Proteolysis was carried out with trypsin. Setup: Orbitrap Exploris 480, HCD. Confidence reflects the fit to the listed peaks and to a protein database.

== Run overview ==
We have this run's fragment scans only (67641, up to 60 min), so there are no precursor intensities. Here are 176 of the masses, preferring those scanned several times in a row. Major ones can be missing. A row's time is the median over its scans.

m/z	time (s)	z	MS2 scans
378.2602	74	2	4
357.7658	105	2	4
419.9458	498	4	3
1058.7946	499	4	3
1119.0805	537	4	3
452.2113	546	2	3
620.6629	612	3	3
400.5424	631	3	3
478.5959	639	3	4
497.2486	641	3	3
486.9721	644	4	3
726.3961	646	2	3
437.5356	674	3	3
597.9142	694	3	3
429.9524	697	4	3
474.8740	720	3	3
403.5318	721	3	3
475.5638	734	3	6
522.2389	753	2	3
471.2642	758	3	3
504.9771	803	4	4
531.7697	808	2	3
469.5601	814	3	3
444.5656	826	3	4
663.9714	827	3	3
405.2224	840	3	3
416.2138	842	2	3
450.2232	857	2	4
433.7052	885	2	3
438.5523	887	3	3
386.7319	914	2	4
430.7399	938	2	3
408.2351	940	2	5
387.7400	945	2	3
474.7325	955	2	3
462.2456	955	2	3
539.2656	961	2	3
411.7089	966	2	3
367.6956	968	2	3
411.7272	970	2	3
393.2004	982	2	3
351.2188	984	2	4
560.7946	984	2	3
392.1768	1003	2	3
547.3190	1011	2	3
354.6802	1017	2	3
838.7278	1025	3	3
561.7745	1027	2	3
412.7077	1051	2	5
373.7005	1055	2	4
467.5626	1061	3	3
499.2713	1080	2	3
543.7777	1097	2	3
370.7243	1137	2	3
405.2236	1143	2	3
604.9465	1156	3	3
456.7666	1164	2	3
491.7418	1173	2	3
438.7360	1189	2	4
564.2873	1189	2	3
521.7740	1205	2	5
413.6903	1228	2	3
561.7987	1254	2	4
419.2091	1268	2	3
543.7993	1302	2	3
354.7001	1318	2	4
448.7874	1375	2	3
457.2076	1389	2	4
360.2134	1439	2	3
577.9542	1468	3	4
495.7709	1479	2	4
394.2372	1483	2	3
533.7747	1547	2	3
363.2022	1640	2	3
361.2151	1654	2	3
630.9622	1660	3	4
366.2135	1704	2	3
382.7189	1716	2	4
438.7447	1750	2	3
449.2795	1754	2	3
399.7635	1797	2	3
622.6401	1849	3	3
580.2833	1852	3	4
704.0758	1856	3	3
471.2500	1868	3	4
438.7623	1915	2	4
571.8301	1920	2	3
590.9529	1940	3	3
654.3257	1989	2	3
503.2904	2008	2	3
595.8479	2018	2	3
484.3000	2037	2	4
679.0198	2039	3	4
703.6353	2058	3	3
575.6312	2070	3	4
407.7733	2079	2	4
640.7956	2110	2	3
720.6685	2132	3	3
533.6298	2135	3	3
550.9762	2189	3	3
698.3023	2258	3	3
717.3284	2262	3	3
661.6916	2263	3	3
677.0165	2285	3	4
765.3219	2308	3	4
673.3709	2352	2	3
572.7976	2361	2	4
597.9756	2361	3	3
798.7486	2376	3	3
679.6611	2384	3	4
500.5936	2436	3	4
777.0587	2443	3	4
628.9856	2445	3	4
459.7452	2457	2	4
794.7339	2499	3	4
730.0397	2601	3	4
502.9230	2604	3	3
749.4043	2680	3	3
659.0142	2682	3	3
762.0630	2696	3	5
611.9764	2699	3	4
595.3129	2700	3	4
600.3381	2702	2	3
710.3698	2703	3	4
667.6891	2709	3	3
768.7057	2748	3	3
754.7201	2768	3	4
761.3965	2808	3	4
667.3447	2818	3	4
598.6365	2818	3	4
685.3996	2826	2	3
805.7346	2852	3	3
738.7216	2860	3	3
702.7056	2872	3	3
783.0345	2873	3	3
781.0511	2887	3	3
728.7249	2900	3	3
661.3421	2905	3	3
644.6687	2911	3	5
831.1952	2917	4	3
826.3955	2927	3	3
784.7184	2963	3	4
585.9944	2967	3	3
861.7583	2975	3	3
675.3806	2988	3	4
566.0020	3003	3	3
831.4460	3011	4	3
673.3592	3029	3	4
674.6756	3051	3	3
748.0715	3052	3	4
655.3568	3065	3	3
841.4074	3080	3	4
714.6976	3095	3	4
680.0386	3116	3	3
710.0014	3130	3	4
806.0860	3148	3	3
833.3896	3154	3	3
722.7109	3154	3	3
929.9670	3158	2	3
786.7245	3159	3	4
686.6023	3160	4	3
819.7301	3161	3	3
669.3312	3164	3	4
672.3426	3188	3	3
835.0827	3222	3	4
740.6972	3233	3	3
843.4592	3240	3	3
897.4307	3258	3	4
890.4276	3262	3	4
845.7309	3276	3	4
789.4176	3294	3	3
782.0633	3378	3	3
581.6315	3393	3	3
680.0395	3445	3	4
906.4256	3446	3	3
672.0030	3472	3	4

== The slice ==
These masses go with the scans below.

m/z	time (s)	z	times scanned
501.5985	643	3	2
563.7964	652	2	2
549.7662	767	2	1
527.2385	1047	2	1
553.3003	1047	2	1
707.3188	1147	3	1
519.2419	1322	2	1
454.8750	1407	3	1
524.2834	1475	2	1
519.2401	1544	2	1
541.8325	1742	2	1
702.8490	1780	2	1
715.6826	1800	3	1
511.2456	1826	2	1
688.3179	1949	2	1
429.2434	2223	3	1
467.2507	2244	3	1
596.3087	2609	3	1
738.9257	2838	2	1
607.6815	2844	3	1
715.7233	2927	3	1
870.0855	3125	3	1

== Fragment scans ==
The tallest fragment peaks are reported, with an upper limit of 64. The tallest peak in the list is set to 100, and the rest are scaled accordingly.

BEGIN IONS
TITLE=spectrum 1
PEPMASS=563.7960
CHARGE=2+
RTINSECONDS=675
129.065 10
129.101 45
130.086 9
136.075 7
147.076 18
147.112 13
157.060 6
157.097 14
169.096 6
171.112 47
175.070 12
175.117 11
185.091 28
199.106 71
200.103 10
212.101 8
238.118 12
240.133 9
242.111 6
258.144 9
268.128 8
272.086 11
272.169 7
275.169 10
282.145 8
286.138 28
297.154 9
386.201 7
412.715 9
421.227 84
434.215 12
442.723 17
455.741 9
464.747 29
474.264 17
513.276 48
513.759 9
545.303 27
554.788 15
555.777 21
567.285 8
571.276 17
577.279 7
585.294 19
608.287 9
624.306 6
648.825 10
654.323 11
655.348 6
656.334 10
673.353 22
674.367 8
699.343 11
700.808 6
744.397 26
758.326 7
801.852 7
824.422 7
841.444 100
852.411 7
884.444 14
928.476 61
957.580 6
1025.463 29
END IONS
Leading candidate: TPSPAQAAQQK - high
Labelled peaks:
* 147.112 = y1
* 275.169 = y2
* 474.264 = y4
* 545.303 = y5
* 673.353 = y6
* 744.397 = y7
* 841.444 = y8
* 421.227 = y8++
* 928.476 = y9
* 464.747 = y9++
* 513.276 = y10++
* 199.106 = b2
* 286.138 = b3
* 852.411 = b9
* 129.101 = y1-H2O
* 130.086 = y1-NH3
* 386.201 = y3-NH3
* 656.334 = y6-NH3
* 824.422 = y8-NH3
* 412.715 = y8-NH3++
* 455.741 = y9-H2O++
* 268.128 = b3-H2O
* 171.112 = a2
* 258.144 = a3
* 554.788 = parent-H2O++
* 157.097 = internal-PS-CO
* 169.096 = internal-PA
* 185.091 = internal-PS
* 200.103 = internal-AQ
* 282.145 = internal-PSP
* 297.154 = internal-PAQ
* 567.285 = internal-PAQAAQ

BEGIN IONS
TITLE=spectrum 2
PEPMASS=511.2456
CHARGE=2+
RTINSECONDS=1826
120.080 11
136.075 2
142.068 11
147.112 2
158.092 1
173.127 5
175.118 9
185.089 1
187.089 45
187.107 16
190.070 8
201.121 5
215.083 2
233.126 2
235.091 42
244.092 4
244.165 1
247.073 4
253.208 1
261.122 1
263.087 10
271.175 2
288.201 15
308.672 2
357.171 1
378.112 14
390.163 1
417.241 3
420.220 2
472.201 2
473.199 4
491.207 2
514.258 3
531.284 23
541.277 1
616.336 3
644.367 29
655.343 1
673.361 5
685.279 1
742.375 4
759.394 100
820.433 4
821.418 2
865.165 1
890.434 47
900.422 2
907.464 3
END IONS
Leading candidate: MMDINEIR - high
Labelled peaks:
* 175.118 = y1
* 288.201 = y2
* 417.241 = y3
* 531.284 = y4
* 644.367 = y5
* 759.394 = y6
* 890.434 = y7
* 263.087 = b2
* 378.112 = b3
* 158.092 = y1-NH3
* 271.175 = y2-NH3
* 514.258 = y4-NH3
* 742.375 = y6-NH3
* 235.091 = a2
* 244.092 = internal-NE
* 247.073 = internal-MD
* 357.171 = internal-INE
* 472.201 = internal-DINE

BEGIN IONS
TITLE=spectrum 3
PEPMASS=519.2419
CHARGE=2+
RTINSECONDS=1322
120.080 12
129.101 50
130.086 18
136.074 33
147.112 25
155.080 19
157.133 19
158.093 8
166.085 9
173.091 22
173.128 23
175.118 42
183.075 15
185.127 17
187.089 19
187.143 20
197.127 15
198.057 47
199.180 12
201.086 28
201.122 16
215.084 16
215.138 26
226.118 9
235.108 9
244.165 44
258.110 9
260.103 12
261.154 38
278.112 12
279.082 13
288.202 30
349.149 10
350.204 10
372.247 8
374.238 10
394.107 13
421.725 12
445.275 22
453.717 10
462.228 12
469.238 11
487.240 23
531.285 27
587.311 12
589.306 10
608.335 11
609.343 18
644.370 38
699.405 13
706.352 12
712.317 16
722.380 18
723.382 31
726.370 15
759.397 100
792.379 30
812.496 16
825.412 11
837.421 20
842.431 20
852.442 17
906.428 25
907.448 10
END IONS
Compared with scan 2, this peptide measures about 15.99 Da heavier. Recurring here: that scan's y1, y2, y4, y5 and y6. Moved by the same mass: that scan's b2 to 279.082, b3 to 394.107, y7 to 906.428.
Leading candidate: MM[Oxidation]DINEIR - fairly high
Labelled peaks:
* 175.118 = y1
* 288.202 = y2
* 531.285 = y4
* 644.370 = y5
* 759.397 = y6
* 906.428 = y7
* 453.717 = y7++
* 279.082 = b2
* 394.107 = b3
* 158.093 = y1-NH3
* 842.431 = y7-CH4SO
* 215.084 = b2-CH4SO
* 487.240 = parent-CH4SO++

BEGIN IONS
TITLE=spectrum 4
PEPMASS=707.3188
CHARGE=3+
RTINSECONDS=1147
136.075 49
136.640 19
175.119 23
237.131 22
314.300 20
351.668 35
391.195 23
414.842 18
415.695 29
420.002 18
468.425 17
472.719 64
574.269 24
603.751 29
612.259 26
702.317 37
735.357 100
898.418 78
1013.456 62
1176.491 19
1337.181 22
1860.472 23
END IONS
Leading candidate: HVHEAQQNYDYGSSLSER - high
Labelled peaks:
* 175.119 = y1
* 391.195 = y3
* 735.357 = y7
* 898.418 = y8
* 1013.456 = y9
* 1176.491 = y10
* 237.131 = b2
* 574.269 = b5
* 702.317 = b6
* 351.668 = b6++
* 415.695 = b7++
* 472.719 = b8++
* 136.075 = imm(Y)

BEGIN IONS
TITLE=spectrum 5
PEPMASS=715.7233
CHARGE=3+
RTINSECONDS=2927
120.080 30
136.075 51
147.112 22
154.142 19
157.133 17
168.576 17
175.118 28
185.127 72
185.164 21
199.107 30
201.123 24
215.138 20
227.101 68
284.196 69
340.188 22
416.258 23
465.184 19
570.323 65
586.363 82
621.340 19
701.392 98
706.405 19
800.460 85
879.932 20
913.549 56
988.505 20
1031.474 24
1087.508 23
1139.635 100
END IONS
Leading candidate: IAVIGGGSSYTPELVDGLIQR - fairly high
Labelled peaks:
* 175.118 = y1
* 416.258 = y3
* 586.363 = y5
* 701.392 = y6
* 800.460 = y7
* 913.549 = y8
* 1139.635 = y10
* 570.323 = y10++
* 185.127 = b2
* 284.196 = b3
* 988.505 = b11-H2O
* 157.133 = a2
* 199.107 = internal-TP
* 227.101 = internal-PE
* 136.075 = imm(Y)

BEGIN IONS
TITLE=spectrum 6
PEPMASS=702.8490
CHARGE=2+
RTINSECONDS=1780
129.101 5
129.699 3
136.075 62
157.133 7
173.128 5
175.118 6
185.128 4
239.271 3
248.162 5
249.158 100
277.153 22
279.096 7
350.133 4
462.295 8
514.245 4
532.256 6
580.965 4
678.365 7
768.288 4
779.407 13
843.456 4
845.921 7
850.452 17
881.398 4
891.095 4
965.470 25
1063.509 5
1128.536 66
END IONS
Leading candidate: no peptide assigned

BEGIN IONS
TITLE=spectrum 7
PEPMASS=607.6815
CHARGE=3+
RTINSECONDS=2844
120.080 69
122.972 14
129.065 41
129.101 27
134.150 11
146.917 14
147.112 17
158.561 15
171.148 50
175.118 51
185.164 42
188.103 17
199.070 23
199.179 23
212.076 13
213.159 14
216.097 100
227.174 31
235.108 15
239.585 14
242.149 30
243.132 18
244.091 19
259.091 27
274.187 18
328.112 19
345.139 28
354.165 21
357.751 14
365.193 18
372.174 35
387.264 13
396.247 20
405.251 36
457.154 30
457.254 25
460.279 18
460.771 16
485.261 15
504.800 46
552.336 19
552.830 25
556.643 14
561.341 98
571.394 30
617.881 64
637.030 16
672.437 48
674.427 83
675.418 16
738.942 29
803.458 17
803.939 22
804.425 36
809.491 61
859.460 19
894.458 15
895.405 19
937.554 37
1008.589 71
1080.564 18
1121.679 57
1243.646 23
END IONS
Leading candidate: TNEELIIAQHTLALVR - high
Labelled peaks:
* 175.118 = y1
* 274.187 = y2
* 571.394 = y5
* 672.437 = y6
* 809.491 = y7
* 405.251 = y7++
* 937.554 = y8
* 1008.589 = y9
* 504.800 = y9++
* 1121.679 = y10
* 561.341 = y10++
* 617.881 = y11++
* 674.427 = y12++
* 738.942 = y13++
* 803.458 = y14++
* 216.097 = b2
* 345.139 = b3
* 396.247 = y7-H2O++
* 460.279 = y8-H2O++
* 460.771 = y8-NH3++
* 552.336 = y10-H2O++
* 552.830 = y10-NH3++
* 199.070 = b2-NH3
* 328.112 = b3-NH3
* 457.154 = b4-NH3
* 188.103 = a2
* 185.164 = internal-LV-CO
* 199.179 = internal-LI-CO
* 213.159 = internal-LV
* 227.174 = internal-LI
* 243.132 = internal-EL
* 244.091 = internal-NE
* 259.091 = internal-EE
* 354.165 = internal-EEL-H2O
* 372.174 = internal-EEL
* 485.261 = internal-EELI

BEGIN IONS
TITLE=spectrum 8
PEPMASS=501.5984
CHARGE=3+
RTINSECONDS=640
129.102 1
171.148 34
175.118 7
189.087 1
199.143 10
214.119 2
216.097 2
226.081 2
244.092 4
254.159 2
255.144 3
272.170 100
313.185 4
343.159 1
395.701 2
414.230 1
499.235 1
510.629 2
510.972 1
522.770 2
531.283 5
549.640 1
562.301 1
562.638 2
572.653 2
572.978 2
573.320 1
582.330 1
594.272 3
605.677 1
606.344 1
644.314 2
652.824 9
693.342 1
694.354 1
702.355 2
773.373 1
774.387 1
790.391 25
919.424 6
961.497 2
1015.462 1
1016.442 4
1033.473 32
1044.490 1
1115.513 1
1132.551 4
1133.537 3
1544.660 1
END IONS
Leading candidate: VVNEPVGGAHRDPR - fairly high
Labelled peaks:
* 175.118 = y1
* 272.170 = y2
* 531.283 = y10++
* 652.824 = y12++
* 702.355 = y13++
* 199.143 = b2
* 313.185 = b3
* 254.159 = y2-H2O
* 255.144 = y2-NH3
* 395.701 = y7-H2O++
* 522.770 = y10-NH3++
* 644.314 = y12-NH3++
* 171.148 = a2
* 214.119 = internal-VN
* 216.097 = internal-NE-CO
* 226.081 = internal-NE-H2O
* 244.092 = internal-NE
* 343.159 = internal-VNE

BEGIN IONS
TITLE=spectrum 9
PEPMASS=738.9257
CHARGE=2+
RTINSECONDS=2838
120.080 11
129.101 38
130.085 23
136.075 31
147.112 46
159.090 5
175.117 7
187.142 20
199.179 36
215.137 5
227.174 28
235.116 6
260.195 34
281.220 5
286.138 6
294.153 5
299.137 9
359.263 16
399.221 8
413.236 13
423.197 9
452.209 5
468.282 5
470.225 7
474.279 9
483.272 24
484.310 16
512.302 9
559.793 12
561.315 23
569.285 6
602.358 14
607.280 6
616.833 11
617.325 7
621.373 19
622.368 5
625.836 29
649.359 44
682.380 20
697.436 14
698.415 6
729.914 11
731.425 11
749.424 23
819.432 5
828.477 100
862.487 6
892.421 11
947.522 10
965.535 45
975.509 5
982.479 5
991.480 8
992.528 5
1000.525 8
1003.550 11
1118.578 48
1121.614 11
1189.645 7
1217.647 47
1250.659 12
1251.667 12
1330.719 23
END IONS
Leading candidate: LLEGVHPSAVDVLK - high
Labelled peaks:
* 147.112 = y1
* 260.195 = y2
* 359.263 = y3
* 731.425 = y7
* 828.477 = y8
* 965.535 = y9
* 483.272 = y9++
* 1121.614 = y11
* 561.315 = y11++
* 1250.659 = y12
* 625.836 = y12++
* 682.380 = y13++
* 227.174 = b2
* 413.236 = b4
* 512.302 = b5
* 649.359 = b6
* 1003.550 = b10
* 1118.578 = b11
* 559.793 = b11++
* 1217.647 = b12
* 1330.719 = b13
* 129.101 = y1-H2O
* 130.085 = y1-NH3
* 947.522 = y9-H2O
* 616.833 = y12-H2O++
* 617.325 = y12-NH3++
* 199.179 = a2
* 484.310 = a5
* 1189.645 = a12
* 729.914 = parent-H2O++
* 235.116 = internal-HP
* 286.138 = internal-EGV
* 294.153 = internal-GVH
* 399.221 = internal-LEGV
* 423.197 = internal-EGVH
* 470.225 = internal-PSAVD
* 569.285 = internal-PSAVDV
* 1251.667 = y12 isotope

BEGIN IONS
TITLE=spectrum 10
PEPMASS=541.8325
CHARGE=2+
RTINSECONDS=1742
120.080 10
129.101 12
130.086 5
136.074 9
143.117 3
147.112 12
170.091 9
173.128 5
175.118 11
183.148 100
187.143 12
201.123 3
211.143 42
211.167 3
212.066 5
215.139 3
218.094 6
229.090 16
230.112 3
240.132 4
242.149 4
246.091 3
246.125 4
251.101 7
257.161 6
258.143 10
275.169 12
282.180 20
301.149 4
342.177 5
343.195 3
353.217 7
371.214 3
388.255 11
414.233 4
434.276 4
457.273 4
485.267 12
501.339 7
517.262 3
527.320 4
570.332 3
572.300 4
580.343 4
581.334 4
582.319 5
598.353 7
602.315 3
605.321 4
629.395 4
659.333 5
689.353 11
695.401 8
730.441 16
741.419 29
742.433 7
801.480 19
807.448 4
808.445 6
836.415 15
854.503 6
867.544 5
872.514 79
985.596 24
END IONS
Leading candidate: PLAATQLIQK - high
Labelled peaks:
* 147.112 = y1
* 275.169 = y2
* 388.255 = y3
* 501.339 = y4
* 629.395 = y5
* 730.441 = y6
* 801.480 = y7
* 872.514 = y8
* 985.596 = y9
* 211.143 = b2
* 282.180 = b3
* 353.217 = b4
* 582.319 = b6
* 695.401 = b7
* 129.101 = y1-H2O
* 130.086 = y1-NH3
* 257.161 = y2-H2O
* 258.143 = y2-NH3
* 854.503 = y8-H2O
* 183.148 = a2
* 230.112 = internal-TQ
* 242.149 = internal-QL
* 301.149 = internal-ATQ
* 343.195 = internal-TQL
* 414.233 = internal-ATQL

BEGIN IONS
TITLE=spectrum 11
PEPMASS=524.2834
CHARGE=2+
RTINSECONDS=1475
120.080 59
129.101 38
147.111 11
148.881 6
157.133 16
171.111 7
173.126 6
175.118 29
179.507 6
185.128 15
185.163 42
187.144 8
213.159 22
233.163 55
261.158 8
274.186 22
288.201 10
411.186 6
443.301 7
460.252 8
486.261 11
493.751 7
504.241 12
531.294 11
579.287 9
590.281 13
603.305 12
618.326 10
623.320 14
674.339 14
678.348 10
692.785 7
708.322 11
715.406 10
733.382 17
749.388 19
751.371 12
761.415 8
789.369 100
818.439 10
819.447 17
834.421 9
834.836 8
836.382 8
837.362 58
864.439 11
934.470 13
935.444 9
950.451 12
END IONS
Leading candidate: LGQAFAEGVR - high
Labelled peaks:
* 175.118 = y1
* 274.186 = y2
* 460.252 = y4
* 531.294 = y5
* 678.348 = y6
* 749.388 = y7
* 934.470 = y9
* 171.111 = b2
* 120.080 = imm(F)

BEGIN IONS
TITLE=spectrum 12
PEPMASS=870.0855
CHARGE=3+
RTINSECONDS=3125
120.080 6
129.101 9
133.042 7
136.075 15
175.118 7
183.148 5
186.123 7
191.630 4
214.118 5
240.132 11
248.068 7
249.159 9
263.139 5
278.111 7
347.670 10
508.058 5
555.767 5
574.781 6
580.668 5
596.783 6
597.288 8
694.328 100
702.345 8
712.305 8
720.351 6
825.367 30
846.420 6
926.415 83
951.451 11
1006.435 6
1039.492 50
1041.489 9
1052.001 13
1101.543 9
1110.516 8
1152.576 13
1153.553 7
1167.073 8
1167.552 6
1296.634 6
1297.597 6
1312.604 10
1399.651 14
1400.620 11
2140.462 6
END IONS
Leading candidate: EKNSFLNYNVSC[Carbamidomethyl]ILTMPQYMR - high
Labelled peaks:
* 175.118 = y1
* 597.288 = y4
* 694.328 = y5
* 347.670 = y5++
* 825.367 = y6
* 926.415 = y7
* 1039.492 = y8
* 1152.576 = y9
* 1312.604 = y10
* 1399.651 = y11
* 1110.516 = b9
* 555.767 = b9++
* 1296.634 = b11
* 1167.552 = y19-NH3++
* 240.132 = b2-H2O
* 702.345 = b6-NH3
* 596.783 = b10-NH3++
* 186.123 = internal-NV-CO
* 214.118 = internal-NV
* 248.068 = internal-SC[Carbamidomethyl]
* 278.111 = internal-NY
* 120.080 = imm(F)
* 133.042 = imm(C(cam))
* 136.075 = imm(Y)

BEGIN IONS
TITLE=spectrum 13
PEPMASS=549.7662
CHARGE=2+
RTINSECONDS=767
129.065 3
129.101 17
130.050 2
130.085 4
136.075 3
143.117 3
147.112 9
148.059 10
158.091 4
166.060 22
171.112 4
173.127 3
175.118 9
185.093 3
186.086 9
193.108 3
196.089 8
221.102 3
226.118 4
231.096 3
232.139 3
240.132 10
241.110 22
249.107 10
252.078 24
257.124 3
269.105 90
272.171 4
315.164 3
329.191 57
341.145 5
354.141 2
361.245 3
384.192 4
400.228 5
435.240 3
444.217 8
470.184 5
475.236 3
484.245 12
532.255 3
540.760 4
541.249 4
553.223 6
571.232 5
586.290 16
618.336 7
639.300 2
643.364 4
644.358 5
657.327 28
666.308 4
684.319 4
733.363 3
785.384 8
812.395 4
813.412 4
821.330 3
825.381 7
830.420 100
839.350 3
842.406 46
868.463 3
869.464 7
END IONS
Leading candidate: MHPDQETLK - high
Labelled peaks:
* 147.112 = y1
* 361.245 = y3
* 618.336 = y5
* 733.363 = y6
* 830.420 = y7
* 484.245 = y8++
* 269.105 = b2
* 839.350 = b7
* 129.101 = y1-H2O
* 130.085 = y1-NH3
* 812.395 = y7-H2O
* 813.412 = y7-NH3
* 475.236 = y8-H2O++
* 821.330 = b7-H2O
* 241.110 = a2
* 540.760 = parent-H2O++
* 541.249 = parent-NH3++
* 341.145 = internal-PDQ
* 470.184 = internal-PDQE
* 571.232 = internal-PDQET
* 684.319 = internal-PDQETL

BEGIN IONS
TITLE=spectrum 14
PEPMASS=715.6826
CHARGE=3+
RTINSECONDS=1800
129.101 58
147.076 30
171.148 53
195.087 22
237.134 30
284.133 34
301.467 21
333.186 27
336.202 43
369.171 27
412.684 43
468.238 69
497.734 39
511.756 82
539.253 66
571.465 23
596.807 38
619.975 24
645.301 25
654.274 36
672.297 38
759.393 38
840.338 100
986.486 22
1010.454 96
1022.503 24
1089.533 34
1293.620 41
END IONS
Leading candidate: VVHVFTHDSIGLGEDGPTHQ - high
Labelled peaks:
* 147.076 = y1
* 284.133 = y2
* 539.253 = y5
* 654.274 = y6
* 840.338 = y8
* 1010.454 = y10
* 336.202 = b3
* 468.238 = b8++
* 1022.503 = b9
* 511.756 = b9++
* 596.807 = b11++
* 333.186 = b6-H2O++
* 171.148 = a2
* 237.134 = internal-VH

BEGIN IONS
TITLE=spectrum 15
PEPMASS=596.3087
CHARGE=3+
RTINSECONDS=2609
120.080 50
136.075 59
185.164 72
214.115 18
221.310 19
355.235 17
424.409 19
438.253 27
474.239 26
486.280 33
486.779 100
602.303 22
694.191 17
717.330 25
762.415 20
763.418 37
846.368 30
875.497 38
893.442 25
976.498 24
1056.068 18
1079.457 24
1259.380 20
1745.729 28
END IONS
Leading candidate: VIAALLQTMEDQGNQR - fairly high
Labelled peaks:
* 474.239 = y4
* 602.303 = y5
* 717.330 = y6
* 846.368 = y7
* 355.235 = b4
* 185.164 = a2

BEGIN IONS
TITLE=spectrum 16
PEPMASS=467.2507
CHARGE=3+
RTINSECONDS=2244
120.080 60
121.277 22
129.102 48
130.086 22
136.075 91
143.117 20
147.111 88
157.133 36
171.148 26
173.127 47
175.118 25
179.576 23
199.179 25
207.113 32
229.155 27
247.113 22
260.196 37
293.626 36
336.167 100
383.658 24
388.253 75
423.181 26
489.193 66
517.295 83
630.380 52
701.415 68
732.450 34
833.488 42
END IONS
Leading candidate: GMHYPIALEGALK - high
Labelled peaks:
* 147.111 = y1
* 260.196 = y2
* 388.253 = y4
* 517.295 = y5
* 630.380 = y6
* 701.415 = y7
* 489.193 = b4
* 293.626 = b5++
* 129.102 = y1-H2O
* 130.086 = y1-NH3
* 136.075 = imm(Y)

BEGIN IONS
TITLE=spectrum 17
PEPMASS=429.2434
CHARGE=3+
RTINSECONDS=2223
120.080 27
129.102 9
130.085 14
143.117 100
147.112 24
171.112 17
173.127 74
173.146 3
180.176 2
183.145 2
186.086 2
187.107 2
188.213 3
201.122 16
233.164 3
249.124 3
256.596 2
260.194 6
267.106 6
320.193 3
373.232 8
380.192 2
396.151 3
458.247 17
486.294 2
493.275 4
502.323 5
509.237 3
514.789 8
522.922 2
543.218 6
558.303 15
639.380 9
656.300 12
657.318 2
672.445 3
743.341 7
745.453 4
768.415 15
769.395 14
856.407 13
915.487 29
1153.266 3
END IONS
Leading candidate: AVSLFEHELIK - high
Labelled peaks:
* 147.112 = y1
* 260.194 = y2
* 502.323 = y4
* 639.380 = y5
* 320.193 = y5++
* 768.415 = y6
* 915.487 = y7
* 458.247 = y7++
* 514.789 = y8++
* 558.303 = y9++
* 171.112 = b2
* 129.102 = y1-H2O
* 130.085 = y1-NH3
* 143.117 = a2
* 173.127 = internal-SL-CO
* 187.107 = internal-VS
* 201.122 = internal-SL
* 267.106 = internal-EH
* 380.192 = internal-HEL
* 396.151 = internal-EHE
* 493.275 = internal-HELI
* 543.218 = internal-FEHE
* 120.080 = imm(F)

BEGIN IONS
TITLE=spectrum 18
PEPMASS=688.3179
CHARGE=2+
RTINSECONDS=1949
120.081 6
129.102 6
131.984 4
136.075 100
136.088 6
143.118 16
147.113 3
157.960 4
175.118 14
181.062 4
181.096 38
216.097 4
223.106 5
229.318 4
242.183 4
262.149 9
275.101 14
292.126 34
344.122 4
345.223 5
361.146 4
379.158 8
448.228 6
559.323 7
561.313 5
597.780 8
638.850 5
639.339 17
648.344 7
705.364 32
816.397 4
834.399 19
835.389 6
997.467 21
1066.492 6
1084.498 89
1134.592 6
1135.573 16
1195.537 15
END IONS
Leading candidate: YQSYEGSLWSR - high
Labelled peaks:
* 175.118 = y1
* 262.149 = y2
* 448.228 = y3
* 561.313 = y4
* 648.344 = y5
* 705.364 = y6
* 834.399 = y7
* 997.467 = y8
* 1084.498 = y9
* 292.126 = b2
* 379.158 = b3
* 816.397 = y7-H2O
* 1066.492 = y9-H2O
* 1195.537 = y10-NH3
* 597.780 = y10-H2O++
* 275.101 = b2-NH3
* 361.146 = b3-H2O
* 216.097 = internal-QS
* 136.075 = imm(Y)

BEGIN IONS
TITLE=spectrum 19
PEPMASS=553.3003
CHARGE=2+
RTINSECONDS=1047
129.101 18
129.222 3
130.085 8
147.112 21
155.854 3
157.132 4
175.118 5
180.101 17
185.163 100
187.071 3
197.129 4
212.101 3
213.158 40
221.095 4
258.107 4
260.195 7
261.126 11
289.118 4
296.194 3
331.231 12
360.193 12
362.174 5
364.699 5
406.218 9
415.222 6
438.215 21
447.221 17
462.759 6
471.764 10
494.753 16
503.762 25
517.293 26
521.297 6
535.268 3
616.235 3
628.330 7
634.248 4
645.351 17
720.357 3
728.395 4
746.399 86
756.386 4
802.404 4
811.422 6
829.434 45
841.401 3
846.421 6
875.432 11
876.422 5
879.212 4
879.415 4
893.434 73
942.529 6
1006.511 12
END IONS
Leading candidate: VLM[Oxidation]TQGEALK - high
Labelled peaks:
* 147.112 = y1
* 260.195 = y2
* 331.231 = y3
* 517.293 = y5
* 645.351 = y6
* 746.399 = y7
* 893.434 = y8
* 447.221 = y8++
* 1006.511 = y9
* 503.762 = y9++
* 213.158 = b2
* 360.193 = b3
* 129.101 = y1-H2O
* 130.085 = y1-NH3
* 628.330 = y6-NH3
* 728.395 = y7-H2O
* 364.699 = y7-H2O++
* 829.434 = y8-CH4SO
* 415.222 = y8-CH4SO++
* 438.215 = y8-H2O++
* 471.764 = y9-CH4SO++
* 494.753 = y9-H2O++
* 296.194 = b3-CH4SO
* 185.163 = a2
* 521.297 = parent-CH4SO++
* 187.071 = internal-GE
* 258.107 = internal-GEA
* 261.126 = internal-LM[Oxidation]
* 362.174 = internal-LM[Oxidation]T

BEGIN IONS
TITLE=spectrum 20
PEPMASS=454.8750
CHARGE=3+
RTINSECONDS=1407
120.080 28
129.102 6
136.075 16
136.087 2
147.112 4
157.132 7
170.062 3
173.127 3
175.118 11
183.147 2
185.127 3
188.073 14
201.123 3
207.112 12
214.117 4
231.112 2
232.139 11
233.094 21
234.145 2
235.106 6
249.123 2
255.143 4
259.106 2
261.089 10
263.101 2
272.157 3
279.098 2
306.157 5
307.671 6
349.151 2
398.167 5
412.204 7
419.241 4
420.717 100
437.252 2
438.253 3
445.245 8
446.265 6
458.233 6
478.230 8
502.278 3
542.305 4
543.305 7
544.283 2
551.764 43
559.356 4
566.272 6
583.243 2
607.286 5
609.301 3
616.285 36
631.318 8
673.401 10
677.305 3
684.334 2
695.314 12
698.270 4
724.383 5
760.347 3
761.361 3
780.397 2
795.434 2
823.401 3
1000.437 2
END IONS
Leading candidate: MEFDPERPEGR - high
Labelled peaks:
* 175.118 = y1
* 232.139 = y2
* 458.233 = y4
* 307.671 = y5++
* 420.717 = y7++
* 478.230 = y8++
* 551.764 = y9++
* 616.285 = y10++
* 261.089 = b2
* 823.401 = y7-NH3
* 412.204 = y7-NH3++
* 233.094 = a2
* 235.106 = internal-FD-CO
* 263.101 = internal-FD
* 120.080 = imm(F)

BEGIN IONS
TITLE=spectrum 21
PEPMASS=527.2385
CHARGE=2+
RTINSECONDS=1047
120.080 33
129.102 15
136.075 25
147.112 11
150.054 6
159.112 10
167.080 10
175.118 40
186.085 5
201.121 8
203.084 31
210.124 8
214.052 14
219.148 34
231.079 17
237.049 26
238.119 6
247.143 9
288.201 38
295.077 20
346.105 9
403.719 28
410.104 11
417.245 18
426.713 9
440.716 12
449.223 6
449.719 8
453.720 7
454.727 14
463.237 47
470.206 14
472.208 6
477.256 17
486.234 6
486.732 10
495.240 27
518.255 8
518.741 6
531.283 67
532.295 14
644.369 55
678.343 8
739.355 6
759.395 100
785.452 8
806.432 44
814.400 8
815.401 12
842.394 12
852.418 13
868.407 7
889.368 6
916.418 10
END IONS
Against scan 3, this peptide measures about 15.99 Da heavier. Recurring here: that scan's y1, y2, y4, y5, y6 and y7++. Moved by the same mass: that scan's b2 to 295.077, b3 to 410.104.
Leading candidate: M[Oxidation]M[Oxidation]DINEIR - high
Labelled peaks:
* 175.118 = y1
* 288.201 = y2
* 417.245 = y3
* 531.283 = y4
* 644.369 = y5
* 759.395 = y6
* 453.720 = y7++
* 295.077 = b2
* 410.104 = b3
* 231.079 = b2-CH4SO
* 346.105 = b3-CH4SO
* 495.240 = parent-CH4SO++

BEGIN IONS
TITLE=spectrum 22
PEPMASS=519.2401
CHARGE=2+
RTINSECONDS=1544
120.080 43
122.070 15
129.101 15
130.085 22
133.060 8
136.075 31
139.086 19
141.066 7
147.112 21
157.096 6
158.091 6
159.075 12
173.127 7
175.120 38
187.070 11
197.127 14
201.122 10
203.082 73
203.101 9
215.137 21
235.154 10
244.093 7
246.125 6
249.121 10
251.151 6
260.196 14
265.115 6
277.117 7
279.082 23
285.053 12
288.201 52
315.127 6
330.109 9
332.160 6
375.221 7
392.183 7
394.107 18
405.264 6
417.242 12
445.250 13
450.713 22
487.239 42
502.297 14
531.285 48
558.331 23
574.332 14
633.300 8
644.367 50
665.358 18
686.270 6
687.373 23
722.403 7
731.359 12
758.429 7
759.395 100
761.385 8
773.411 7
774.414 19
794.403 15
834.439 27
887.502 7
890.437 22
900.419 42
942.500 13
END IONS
Same precursor as scan 3, but 4 min later. A modification may sit on another residue here, which would move the fragments between the two sites. Recurring here: scan 3's b2, b3, y1, y2, y4, y5 and y6.
Leading candidate: M[Oxidation]MDINEIR - fairly high
Labelled peaks:
* 175.120 = y1
* 288.201 = y2
* 417.242 = y3
* 531.285 = y4
* 644.367 = y5
* 759.395 = y6
* 890.437 = y7
* 279.082 = b2
* 394.107 = b3
* 158.091 = y1-NH3
* 330.109 = b3-CH4SO
* 487.239 = parent-CH4SO++

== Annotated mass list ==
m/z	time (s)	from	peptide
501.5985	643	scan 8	VVNEPVGGAHRDPR
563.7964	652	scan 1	TPSPAQAAQQK
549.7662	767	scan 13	MHPDQETLK
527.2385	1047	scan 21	M[Oxidation]M[Oxidation]DINEIR
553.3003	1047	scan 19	VLM[Oxidation]TQGEALK
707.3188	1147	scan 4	HVHEAQQNYDYGSSLSER
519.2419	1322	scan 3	MM[Oxidation]DINEIR
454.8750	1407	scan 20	MEFDPERPEGR
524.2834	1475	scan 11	LGQAFAEGVR
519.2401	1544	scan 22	M[Oxidation]MDINEIR
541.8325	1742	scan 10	PLAATQLIQK
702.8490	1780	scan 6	no label
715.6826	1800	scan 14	VVHVFTHDSIGLGEDGPTHQ
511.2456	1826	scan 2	MMDINEIR
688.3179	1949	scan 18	YQSYEGSLWSR
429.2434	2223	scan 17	AVSLFEHELIK
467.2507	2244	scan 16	GMHYPIALEGALK
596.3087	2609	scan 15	VIAALLQTMEDQGNQR
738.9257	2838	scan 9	LLEGVHPSAVDVLK
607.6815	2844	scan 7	TNEELIIAQHTLALVR
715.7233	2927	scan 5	IAVIGGGSSYTPELVDGLIQR
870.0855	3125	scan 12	EKNSFLNYNVSC[Carbamidomethyl]ILTMPQYMR